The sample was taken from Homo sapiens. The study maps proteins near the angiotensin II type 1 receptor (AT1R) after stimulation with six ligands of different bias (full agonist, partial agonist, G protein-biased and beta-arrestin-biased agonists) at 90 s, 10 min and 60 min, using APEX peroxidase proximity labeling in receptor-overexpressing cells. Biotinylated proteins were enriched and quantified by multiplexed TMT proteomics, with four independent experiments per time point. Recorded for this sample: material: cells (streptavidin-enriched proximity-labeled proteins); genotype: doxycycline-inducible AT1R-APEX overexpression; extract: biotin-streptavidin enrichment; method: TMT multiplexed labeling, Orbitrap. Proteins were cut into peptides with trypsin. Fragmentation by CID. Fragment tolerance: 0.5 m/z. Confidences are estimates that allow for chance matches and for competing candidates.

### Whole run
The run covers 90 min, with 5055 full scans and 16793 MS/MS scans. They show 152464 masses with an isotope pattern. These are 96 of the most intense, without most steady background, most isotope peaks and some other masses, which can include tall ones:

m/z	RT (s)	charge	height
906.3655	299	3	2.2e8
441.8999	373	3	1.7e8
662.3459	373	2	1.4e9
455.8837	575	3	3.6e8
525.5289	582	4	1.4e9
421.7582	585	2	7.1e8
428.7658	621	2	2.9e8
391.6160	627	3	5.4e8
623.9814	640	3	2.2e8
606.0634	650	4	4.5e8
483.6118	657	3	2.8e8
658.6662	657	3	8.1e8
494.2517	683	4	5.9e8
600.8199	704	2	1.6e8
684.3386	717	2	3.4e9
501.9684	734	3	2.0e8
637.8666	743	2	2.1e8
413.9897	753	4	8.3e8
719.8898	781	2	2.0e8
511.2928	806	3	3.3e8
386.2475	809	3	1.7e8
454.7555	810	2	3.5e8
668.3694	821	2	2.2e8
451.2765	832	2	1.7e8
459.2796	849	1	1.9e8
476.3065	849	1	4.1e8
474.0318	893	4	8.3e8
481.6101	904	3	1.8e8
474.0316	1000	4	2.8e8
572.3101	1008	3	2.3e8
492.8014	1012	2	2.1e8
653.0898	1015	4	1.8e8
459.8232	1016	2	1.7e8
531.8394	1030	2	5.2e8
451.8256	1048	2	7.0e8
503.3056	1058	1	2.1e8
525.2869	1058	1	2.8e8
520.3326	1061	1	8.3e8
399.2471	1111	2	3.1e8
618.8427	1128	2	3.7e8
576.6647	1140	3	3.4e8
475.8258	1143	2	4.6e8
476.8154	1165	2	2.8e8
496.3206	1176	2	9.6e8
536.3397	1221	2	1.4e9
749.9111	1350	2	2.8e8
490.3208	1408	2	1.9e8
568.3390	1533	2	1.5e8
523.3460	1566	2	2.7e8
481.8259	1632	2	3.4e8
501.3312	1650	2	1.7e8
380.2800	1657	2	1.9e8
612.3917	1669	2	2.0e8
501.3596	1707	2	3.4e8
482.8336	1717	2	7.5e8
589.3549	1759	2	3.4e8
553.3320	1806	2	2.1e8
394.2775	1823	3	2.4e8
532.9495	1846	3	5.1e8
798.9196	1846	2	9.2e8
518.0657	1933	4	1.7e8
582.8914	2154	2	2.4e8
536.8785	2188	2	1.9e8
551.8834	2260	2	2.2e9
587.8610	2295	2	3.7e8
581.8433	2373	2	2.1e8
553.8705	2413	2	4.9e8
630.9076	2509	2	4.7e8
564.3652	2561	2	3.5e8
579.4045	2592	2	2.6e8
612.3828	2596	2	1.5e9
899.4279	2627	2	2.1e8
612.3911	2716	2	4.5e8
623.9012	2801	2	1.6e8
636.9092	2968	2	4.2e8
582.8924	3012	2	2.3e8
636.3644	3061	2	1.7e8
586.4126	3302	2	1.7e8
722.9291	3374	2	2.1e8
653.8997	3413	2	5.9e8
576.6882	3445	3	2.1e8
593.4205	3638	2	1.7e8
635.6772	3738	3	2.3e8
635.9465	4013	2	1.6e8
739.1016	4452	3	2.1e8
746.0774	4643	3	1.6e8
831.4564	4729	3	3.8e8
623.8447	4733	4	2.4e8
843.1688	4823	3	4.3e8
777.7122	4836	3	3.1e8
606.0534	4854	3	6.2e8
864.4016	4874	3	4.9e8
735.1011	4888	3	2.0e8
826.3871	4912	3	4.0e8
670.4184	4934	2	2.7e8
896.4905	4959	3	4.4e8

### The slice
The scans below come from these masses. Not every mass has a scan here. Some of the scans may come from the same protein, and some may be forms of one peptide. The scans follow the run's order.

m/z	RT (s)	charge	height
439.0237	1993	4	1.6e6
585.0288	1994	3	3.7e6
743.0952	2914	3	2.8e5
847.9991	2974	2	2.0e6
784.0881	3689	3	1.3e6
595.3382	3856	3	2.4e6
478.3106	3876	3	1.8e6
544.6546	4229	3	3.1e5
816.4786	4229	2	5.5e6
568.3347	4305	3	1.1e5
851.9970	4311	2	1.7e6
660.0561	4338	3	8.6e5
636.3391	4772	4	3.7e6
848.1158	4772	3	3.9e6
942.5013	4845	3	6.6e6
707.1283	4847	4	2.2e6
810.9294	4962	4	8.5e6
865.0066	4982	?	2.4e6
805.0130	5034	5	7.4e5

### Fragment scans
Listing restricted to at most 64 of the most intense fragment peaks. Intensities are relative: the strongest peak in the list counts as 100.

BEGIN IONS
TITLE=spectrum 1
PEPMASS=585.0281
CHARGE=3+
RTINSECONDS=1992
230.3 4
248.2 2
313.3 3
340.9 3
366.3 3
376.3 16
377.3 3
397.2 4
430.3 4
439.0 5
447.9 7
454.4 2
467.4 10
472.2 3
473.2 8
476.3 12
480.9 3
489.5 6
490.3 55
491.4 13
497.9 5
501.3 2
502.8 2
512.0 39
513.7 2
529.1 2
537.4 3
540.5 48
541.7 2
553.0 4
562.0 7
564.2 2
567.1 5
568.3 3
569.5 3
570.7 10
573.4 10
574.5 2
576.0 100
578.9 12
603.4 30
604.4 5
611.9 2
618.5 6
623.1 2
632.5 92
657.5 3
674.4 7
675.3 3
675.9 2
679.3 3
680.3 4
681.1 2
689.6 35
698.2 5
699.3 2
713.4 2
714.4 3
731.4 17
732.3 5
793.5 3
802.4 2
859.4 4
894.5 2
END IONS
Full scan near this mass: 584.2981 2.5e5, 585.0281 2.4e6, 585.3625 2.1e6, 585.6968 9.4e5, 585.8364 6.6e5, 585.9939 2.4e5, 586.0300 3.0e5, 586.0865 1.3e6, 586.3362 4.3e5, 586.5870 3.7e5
Fragment assignments: b10(2+) = 576.0, b11(2+) = 632.5, y2 = 490.3, b9(2+) = 540.5, b8(2+) = 512.0, b12(2+) = 689.6, y3 = 603.4, y5 = 731.4, y1 = 376.3, y2 M+1 = 491.4, b7(2+) = 476.3, prec-18(3+) = 578.9, b7-18(2+) = 467.4, y2-17 = 473.2, y4 = 674.4, b6(2+) = 447.9, y3 M+1 = 604.4, y5 M+1 = 732.3, y7 = 859.4, y7(2+) = 430.3, b5 = 793.5, y9(2+) = 537.4, y5-17 = 714.4, y1 M+1 = 377.3, y4 M+1 = 675.3, b6 = 894.5, y6 = 802.4
Rank 1: (+229.16)-SHLILTGAGALNK(+229.16)
Estimated probability: 99%
Source protein: Acetyl-CoA carboxylase 1 (ACACA, Q13085)

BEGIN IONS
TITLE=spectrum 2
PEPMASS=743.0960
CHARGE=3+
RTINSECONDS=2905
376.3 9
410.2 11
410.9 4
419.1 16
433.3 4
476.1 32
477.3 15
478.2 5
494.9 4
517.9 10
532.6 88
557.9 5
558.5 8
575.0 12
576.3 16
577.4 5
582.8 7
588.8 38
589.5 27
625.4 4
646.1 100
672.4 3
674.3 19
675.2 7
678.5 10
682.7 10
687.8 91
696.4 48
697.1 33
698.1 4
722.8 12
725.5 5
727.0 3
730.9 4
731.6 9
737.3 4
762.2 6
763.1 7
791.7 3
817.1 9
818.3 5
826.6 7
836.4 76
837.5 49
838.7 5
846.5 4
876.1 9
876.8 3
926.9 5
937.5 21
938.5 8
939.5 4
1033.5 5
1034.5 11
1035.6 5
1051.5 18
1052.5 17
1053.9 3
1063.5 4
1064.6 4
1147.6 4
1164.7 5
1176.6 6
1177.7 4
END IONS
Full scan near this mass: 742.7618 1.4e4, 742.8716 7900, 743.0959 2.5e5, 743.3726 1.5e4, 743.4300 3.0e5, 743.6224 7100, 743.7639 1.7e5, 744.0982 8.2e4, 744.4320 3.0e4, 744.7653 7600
Fragment assignments: b10(2+) = 646.1, b11-18(2+) or b11-17(2+) = 687.8, b8(2+) = 532.6, y5 = 836.4, y5 M+1 = 837.5, b11(2+) = 696.4, b9(2+) = 588.8, b7(2+) = 476.1, y6 = 937.5, y7 = 1051.5, y3 = 576.3, y5(2+) = 419.1, y2 = 477.3, y7-17 = 1034.5, b6(2+) = 410.2, b14(2+) = 876.1, y1 = 376.3, y6 M+1 = 938.5, b13(2+) = 826.6, y8(2+) = 582.8, b9 = 1176.6, y2 M+1 = 478.2, y7-17 M+1 = 1035.6, y8 = 1164.7, y3 M+1 = 577.4, y8-17 = 1147.6, b9 M+1 = 1177.7, b4 = 625.4, b8 = 1063.5
Rank 1: (+229.16)-QGPLHGMLINTPYVTK(+229.16)
Estimated probability: 99%
Source protein: Acetyl-CoA carboxylase 1 (ACACA, Q13085)

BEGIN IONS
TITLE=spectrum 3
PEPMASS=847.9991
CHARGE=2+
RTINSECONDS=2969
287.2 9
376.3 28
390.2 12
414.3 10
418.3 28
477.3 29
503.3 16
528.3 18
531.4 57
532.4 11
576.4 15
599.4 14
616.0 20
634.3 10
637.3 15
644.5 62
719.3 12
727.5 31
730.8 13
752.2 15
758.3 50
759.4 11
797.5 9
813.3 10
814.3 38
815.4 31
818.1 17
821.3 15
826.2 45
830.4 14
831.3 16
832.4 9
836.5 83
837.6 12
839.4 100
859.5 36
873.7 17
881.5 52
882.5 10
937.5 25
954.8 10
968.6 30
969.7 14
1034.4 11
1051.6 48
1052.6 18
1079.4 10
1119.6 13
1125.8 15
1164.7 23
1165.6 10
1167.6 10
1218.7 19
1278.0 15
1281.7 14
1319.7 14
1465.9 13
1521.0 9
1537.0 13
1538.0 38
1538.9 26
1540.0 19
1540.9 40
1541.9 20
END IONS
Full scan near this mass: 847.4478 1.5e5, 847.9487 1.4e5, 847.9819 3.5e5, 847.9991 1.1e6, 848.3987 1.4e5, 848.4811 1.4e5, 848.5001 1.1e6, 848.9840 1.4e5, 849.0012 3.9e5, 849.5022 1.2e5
Compared with scan 2, the neutral mass is about 532.28 Da lighter. Recurring here: that scan's y1, y2, y3, y5, y6, y7 and y8. Moved by the same mass: that scan's b8 to 531.4 (b3 here), b9 to 644.5 (b4 here).
Fragment assignments: prec-18(2+) = 839.4, y5 = 836.5, b4 = 644.5, b3 = 531.4, b5 = 758.3, y7 = 1051.6, b6 = 859.5, y2 = 477.3, b2 = 418.3, y1 = 376.3, y6 = 937.5, y8 = 1164.7, b9 = 1218.7, y7 M+1 = 1052.6, a3 = 503.3, y3 = 576.4, b10 = 1319.7, b8 = 1119.6, a2 = 390.2, y5 M+1 = 837.6, b3 M+1 = 532.4, b5 M+1 = 759.4, y8 M+1 = 1165.6, b1 = 287.2
Rank 1: (+229.16)-GMLINTPYVTK(+229.16)
Estimated probability: 99%
Source protein: Acetyl-CoA carboxylase 1 (ACACA, Q13085) (or a close relative)

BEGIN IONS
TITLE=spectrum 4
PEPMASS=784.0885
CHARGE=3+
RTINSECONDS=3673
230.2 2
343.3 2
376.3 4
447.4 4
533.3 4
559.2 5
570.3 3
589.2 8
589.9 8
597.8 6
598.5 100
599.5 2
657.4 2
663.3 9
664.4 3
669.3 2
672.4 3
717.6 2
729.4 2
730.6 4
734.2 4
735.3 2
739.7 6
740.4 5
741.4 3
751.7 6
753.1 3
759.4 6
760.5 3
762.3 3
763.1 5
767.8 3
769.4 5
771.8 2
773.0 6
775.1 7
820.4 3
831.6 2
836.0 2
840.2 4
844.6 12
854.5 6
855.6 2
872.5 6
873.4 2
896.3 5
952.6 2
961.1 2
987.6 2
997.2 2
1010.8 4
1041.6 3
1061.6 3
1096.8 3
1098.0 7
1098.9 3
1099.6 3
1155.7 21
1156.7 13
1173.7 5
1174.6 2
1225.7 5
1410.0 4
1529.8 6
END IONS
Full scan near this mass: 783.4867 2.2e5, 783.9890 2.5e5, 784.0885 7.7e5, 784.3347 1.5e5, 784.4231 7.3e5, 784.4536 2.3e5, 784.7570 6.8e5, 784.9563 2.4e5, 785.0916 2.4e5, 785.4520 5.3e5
Fragment assignments: y3 or y9(2+) = 598.5, b9 = 1155.7, b9 M+1 = 1156.7, a6 = 844.6, y9-18(2+) = 589.2, b6-18 = 854.5, b6 = 872.5, b5 = 759.4, b3 = 559.2, y2 = 447.4, y1 = 376.3, y17(2+) = 1010.8, y14(2+) = 840.2, b5 M+1 = 760.5, b4 = 672.4, b6 M+1 = 873.4, y16(2+) = 961.1, y4(2+) = 343.3, b6-18 M+1 = 855.6
Rank 1: (+229.16)-TVELSIPADPANLDSEAK(+229.16) + a sodium ion in place of a proton (+21.982 Da) (site open)
Estimated probability: 90%
Source protein: Acetyl-CoA carboxylase 1 (ACACA, Q13085)

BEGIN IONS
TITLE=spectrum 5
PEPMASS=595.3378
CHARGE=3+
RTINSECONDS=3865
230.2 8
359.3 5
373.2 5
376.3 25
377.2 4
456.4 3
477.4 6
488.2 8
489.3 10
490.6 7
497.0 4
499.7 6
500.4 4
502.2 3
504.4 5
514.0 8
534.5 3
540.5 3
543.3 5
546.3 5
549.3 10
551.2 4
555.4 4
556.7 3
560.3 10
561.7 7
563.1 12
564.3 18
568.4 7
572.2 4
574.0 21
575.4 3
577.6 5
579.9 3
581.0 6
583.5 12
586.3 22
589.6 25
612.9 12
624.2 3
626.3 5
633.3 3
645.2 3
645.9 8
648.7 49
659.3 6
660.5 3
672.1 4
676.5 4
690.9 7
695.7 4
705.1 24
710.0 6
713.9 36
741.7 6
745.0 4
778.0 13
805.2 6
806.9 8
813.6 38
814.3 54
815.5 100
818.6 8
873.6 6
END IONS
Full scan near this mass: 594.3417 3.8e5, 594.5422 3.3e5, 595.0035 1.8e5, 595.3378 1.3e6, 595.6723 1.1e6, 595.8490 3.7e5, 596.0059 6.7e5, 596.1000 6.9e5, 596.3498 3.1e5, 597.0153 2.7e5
Fragment assignments: none made
Rank 1: unknown

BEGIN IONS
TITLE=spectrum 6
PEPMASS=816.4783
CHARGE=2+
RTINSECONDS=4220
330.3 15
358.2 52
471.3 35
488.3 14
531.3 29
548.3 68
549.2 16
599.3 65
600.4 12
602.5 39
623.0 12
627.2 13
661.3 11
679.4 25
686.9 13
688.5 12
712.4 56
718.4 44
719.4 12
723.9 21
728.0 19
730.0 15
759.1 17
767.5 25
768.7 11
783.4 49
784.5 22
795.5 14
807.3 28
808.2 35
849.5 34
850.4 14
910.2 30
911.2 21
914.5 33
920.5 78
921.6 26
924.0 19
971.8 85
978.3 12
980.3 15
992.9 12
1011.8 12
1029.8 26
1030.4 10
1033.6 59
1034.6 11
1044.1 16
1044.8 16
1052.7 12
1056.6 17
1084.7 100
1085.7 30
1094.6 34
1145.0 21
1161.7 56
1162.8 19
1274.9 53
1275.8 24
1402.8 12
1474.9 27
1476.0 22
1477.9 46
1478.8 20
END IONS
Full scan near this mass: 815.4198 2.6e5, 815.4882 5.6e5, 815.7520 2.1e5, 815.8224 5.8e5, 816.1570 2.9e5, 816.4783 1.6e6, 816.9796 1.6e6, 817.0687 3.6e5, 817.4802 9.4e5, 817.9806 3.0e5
Fragment assignments: b8 = 1084.7, y8 = 920.5, y4 = 548.3, b3 = 599.3, y9 = 1033.6, b4 = 712.4, y10 = 1161.7, y11 = 1274.9, b1 = 358.2, b5 = 783.4, y6 = 718.4, b2 = 471.3, y7 = 849.5, b6 = 914.5, b8 M+1 = 1085.7, y4-17 = 531.3, prec-18(2+) = 807.3, y8 M+1 = 921.6, y11 M+1 = 1275.8, b5 M+1 = 784.5, y10 M+1 = 1162.8, a8 = 1056.6, y4 M+1 = 549.2, a1 = 330.3, y7 M+1 = 850.4, y6 M+1 = 719.4, b3 M+1 = 600.4, y5 = 661.3, y9 M+1 = 1034.6
Rank 1: (+229.16)-QLQIAMGIPLYR
Estimated probability: 99%
Source protein: Acetyl-CoA carboxylase 1 (ACACA, Q13085)

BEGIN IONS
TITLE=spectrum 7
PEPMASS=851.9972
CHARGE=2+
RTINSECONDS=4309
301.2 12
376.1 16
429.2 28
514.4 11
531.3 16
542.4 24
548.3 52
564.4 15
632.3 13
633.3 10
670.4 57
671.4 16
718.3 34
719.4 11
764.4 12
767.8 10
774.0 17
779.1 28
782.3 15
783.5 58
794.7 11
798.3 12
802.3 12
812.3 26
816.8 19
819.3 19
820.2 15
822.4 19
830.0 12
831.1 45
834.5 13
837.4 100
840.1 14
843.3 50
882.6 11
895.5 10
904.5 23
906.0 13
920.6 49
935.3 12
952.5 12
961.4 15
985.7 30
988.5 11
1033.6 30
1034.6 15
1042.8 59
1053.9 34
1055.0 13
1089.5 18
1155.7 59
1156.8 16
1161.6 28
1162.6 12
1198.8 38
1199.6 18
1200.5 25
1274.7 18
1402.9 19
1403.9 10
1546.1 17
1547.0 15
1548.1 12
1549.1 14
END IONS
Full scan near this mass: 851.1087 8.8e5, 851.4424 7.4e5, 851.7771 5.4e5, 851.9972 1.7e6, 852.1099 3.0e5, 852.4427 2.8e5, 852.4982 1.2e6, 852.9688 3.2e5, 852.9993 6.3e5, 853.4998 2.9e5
Compared with scan 6, the neutral mass is about 71.04 Da heavier. Shared peaks include that scan's y4, y6, y8, y9, y10 and y11. Shifted by that mass: scan 6's b1 to 429.2 (b2 here), b2 to 542.4 (b3 here), b3 to 670.4 (b4 here), b4 to 783.5 (b5 here), b6 to 985.7 (b7 here).
Fragment assignments: b8 = 1042.8, b9 = 1155.7, b5 = 783.5, b4 = 670.4, y4 = 548.3, prec-18(2+) = 843.3, y8 = 920.6, y6 = 718.3, y9 = 1033.6, b7 = 985.7, b2 = 429.2, y10 = 1161.6, b3 = 542.4, y12 = 1402.9, y11 = 1274.7, y4-17 = 531.3, b4 M+1 = 671.4, b9 M+1 = 1156.8, y9 M+1 = 1034.6, y10 M+1 = 1162.6, b1 = 301.2, a3 = 514.4, y6 M+1 = 719.4, y12 M+1 = 1403.9
Rank 1: (+229.16)-AQLQIAMGIPLYR
Estimated probability: 99%
Source protein: Acetyl-CoA carboxylase 1 (ACACA, Q13085)

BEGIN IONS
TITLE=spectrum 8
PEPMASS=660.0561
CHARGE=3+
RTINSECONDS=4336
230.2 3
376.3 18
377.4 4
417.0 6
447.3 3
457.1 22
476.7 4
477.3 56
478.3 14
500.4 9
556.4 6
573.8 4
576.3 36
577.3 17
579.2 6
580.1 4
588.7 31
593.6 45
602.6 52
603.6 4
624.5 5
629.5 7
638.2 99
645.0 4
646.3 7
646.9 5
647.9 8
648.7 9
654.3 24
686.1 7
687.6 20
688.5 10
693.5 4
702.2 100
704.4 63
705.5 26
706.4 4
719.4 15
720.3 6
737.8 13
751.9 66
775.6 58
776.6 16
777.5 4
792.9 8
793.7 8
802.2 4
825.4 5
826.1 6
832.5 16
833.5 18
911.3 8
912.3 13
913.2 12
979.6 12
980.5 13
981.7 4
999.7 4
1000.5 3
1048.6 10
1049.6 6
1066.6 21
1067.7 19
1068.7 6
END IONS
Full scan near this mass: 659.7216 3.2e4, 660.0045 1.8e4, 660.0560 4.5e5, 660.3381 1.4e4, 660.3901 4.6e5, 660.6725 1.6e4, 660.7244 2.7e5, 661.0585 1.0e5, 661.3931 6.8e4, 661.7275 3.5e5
Fragment assignments: b10(2+) = 702.2, b9(2+) = 638.2, b11(2+) = 751.9, y4 = 704.4, y5 = 775.6, y2 = 477.3, b8(2+) = 602.6, b8-18(2+) = 593.6, y3 = 576.3, y4 M+1 = 705.5, prec-18(3+) = 654.3, y6(2+) = 457.1, b7 = 1066.6, y1 = 376.3, y3 M+1 = 577.3, y5 M+1 = 776.6, b5 = 832.5, b4 = 719.4, y2 M+1 = 478.3, b6 = 979.6, y7(2+) = 500.4, b12-18(2+) = 792.9, b4 M+1 = 720.3, b3 = 556.4, y12(2+) = 825.4, y7 = 999.7, y1 M+1 = 377.4, y8(2+) = 573.8, y7 M+1 = 1000.5
Rank 1: (+229.16)-VLNYIFSHAQVTK(+229.16)
Estimated probability: 99%
Source protein: Acetyl-CoA carboxylase 1 (ACACA, Q13085)

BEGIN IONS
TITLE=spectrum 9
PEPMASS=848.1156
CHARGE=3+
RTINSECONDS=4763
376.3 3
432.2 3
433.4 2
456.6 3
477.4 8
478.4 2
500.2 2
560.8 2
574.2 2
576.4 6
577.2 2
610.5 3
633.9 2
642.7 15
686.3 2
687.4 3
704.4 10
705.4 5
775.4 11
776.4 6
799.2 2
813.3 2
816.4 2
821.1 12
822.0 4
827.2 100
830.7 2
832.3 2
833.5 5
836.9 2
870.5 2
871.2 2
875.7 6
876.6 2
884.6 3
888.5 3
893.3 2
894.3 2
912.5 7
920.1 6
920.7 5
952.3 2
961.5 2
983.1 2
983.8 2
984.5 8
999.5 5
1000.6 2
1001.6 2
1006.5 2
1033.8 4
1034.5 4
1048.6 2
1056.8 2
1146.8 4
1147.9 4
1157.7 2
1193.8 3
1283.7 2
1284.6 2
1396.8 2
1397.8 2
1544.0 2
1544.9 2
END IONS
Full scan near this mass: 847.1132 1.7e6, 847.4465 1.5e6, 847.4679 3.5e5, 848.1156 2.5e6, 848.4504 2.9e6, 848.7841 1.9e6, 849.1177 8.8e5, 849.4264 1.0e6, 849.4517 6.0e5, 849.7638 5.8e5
Compared with scan 8, the neutral mass is about 564.18 Da heavier. Recurring here: scan 8's y1, y2, y3, y4, y5, y7 and y7(2+). Moved by the same mass, divided by the ion's charge: that scan's b4 to 1283.7 (b9 here), b8(2+) to 884.6 (b13(2+) here), b9(2+) to 920.1 (b14(2+) here).
Fragment assignments: b9(2+) = 642.7, y5 = 775.4, y4 = 704.4, y2 = 477.4, y6 = 912.5, b14(2+) = 920.1, y3 = 576.4, y7 = 999.5, y4 M+1 = 705.4, y1 = 376.3, b13(2+) = 884.6, y4-17 = 687.4, b2 = 432.2, y7 M+1 = 1000.6, b6 = 893.3, y7(2+) = 500.2, y2 M+1 = 478.4, b7 = 1006.5, y3 M+1 = 577.2, b9 = 1283.7
Rank 1: (+229.16)-SDM(+15.99)NTVLNYIFSHAQVTK(+229.16)
Estimated probability: 99%
Source protein: Acetyl-CoA carboxylase 1 (ACACA, Q13085)

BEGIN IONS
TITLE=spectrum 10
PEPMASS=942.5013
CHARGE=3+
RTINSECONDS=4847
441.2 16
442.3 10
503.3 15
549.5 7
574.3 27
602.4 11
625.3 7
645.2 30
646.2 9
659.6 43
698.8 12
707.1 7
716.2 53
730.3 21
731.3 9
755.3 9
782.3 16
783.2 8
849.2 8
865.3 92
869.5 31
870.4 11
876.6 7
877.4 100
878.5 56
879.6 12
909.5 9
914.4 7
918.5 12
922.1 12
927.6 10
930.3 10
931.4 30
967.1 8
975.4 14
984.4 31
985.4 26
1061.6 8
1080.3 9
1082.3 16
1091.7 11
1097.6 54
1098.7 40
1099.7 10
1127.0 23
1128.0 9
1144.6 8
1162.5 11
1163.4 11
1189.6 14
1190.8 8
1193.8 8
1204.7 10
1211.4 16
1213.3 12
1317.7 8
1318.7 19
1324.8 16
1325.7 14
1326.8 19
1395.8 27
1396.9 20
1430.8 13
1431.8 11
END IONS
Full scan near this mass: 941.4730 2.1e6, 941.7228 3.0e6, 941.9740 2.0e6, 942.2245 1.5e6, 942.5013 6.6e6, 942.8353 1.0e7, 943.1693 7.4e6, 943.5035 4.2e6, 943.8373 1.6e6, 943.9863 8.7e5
Fragment assignments: b5 = 877.4, b13(2+) = 865.3, b5 M+1 = 878.5, y10 = 1097.6, y10 M+1 = 1098.7, y9 = 984.4, y8 = 869.5, y6 = 645.2, y5 = 574.3, y13 = 1395.8, b18(2+) = 1127.0, b4 = 730.3, y13 M+1 = 1396.9, y12 = 1324.8, y7 = 782.3, y4 = 503.3, y12 M+1 = 1325.7, b8 = 1189.6, y18(2+) = 975.4, b10 = 1430.8, y13(2+) = 698.8, b19(2+) = 1162.5, b10 M+1 = 1431.8, b3 = 602.4, y8 M+1 = 870.4, y14(2+) = 755.3, y6 M+1 = 646.2, b4 M+1 = 731.3, b7 = 1061.6, b9 = 1317.7, y7 M+1 = 783.2, y10(2+) = 549.5
Rank 1: (+229.16)-VLC(+57.02)QFPSQQIANILDSHAATLNR
Estimated probability: 99%
Source protein: Acetyl-CoA carboxylase 1 (ACACA, Q13085)

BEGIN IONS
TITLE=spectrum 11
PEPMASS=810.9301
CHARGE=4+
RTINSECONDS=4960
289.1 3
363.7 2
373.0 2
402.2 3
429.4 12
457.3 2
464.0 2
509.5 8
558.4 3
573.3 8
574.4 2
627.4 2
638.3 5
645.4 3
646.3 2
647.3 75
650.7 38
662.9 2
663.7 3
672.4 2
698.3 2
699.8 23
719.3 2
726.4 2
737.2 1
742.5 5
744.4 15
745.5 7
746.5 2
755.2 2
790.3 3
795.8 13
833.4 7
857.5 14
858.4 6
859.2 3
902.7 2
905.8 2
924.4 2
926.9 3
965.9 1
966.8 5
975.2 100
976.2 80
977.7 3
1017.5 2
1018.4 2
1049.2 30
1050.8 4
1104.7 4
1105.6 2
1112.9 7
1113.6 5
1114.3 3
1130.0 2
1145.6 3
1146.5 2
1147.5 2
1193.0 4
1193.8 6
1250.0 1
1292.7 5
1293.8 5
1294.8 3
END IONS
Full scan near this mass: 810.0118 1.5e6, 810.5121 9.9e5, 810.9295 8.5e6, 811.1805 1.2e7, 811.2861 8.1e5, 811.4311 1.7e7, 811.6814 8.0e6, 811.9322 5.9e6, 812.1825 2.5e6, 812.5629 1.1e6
Relative to scan 10, the neutral mass is about 415.21 Da heavier. Recurring here: scan 10's y13(2+) and y18(2+). Moved by the same mass: that scan's b4 to 1145.6 (b8 here), b5 to 1292.7 (b9 here).
Fragment assignments: y18(2+) = 975.2, b9(2+) = 647.3, y18(3+) = 650.7, y19(3+) = 699.8, b5 = 744.4, b6 = 857.5, y21(3+) = 795.8, a2 or b6(2+) = 429.4, b5 M+1 = 745.5, b6 M+1 = 858.4, b9 = 1292.7, b3 = 558.4, y3 = 402.2, b8 = 1145.6, y2 = 289.1, y13(2+) = 698.3, b8 M+1 = 1146.5, b5-18 = 726.4, b2 = 457.3
Rank 1: (+229.16)-NITSVLC(+57.02)QFPSQQIANILDSHAATLNR
Estimated probability: 99%
Source protein: Acetyl-CoA carboxylase 1 (ACACA, Q13085)

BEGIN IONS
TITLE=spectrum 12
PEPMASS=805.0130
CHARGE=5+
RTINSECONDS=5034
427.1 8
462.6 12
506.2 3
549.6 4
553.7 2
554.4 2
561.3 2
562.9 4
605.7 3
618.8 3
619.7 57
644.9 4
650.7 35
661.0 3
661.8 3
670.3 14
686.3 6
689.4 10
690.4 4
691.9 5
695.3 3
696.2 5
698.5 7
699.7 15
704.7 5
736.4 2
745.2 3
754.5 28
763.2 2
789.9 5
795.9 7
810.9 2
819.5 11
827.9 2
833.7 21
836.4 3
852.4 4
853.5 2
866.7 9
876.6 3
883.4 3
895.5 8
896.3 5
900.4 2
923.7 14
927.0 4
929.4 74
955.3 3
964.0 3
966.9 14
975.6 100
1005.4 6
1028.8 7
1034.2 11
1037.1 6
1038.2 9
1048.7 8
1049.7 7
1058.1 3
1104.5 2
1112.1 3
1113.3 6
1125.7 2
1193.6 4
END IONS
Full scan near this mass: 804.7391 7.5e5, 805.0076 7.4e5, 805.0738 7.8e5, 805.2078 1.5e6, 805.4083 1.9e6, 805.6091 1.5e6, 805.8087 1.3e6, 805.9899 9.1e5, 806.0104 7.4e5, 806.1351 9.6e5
Fragment assignments: y18(3+) = 650.7, y19(3+) = 699.7, y26(3+) or y18-17(2+) = 966.9, b4 = 689.4, y24(3+) or a6 = 895.5, y19(2+) = 1048.7, b4 M+1 = 690.4, b3 = 561.3
Rank 1: (+229.16)-EMAQYASNITSVLC(+57.02)QFPSQQIANILDSHAATLNR
Estimated probability: 90%
Source protein: Acetyl-CoA carboxylase 1 (ACACA, Q13085)

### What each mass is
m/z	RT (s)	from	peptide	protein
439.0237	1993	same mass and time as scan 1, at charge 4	(+229.16)-SHLILTGAGALNK(+229.16)	ACACA
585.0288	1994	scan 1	(+229.16)-SHLILTGAGALNK(+229.16)	ACACA
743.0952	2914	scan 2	(+229.16)-QGPLHGMLINTPYVTK(+229.16)	ACACA
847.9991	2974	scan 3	(+229.16)-GMLINTPYVTK(+229.16)	ACACA (or a close relative)
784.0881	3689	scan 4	(+229.16)-TVELSIPADPANLDSEAK(+229.16) with a sodium ion in place of a proton (+21.982 Da) (unlocalised)	ACACA
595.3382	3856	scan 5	no label	-
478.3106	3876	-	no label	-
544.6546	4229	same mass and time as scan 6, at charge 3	(+229.16)-QLQIAMGIPLYR	ACACA
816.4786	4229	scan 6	(+229.16)-QLQIAMGIPLYR	ACACA
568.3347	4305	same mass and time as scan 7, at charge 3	(+229.16)-AQLQIAMGIPLYR	ACACA
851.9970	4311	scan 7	(+229.16)-AQLQIAMGIPLYR	ACACA
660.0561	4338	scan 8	(+229.16)-VLNYIFSHAQVTK(+229.16)	ACACA
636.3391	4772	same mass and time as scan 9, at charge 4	(+229.16)-SDM(+15.99)NTVLNYIFSHAQVTK(+229.16)	ACACA
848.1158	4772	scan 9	(+229.16)-SDM(+15.99)NTVLNYIFSHAQVTK(+229.16)	ACACA
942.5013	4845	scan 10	(+229.16)-VLC(+57.02)QFPSQQIANILDSHAATLNR	ACACA
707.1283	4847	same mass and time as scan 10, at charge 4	(+229.16)-VLC(+57.02)QFPSQQIANILDSHAATLNR	ACACA
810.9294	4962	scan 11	(+229.16)-NITSVLC(+57.02)QFPSQQIANILDSHAATLNR	ACACA
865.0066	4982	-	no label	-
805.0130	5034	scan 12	(+229.16)-EMAQYASNITSVLC(+57.02)QFPSQQIANILDSHAATLNR	ACACA

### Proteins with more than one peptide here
- Scans 1, 2, 3, 4, 6, 7, 8, 9, 10, 11 and 12: 11 peptides of Acetyl-CoA carboxylase 1 (ACACA, Q13085). These scans cover residues 460-472, 921-954, 1019-1036, 1565-1580, 1844-1856 and 1992-2009 of its 2346 residues. 1 of the peptides could also come from a close relative.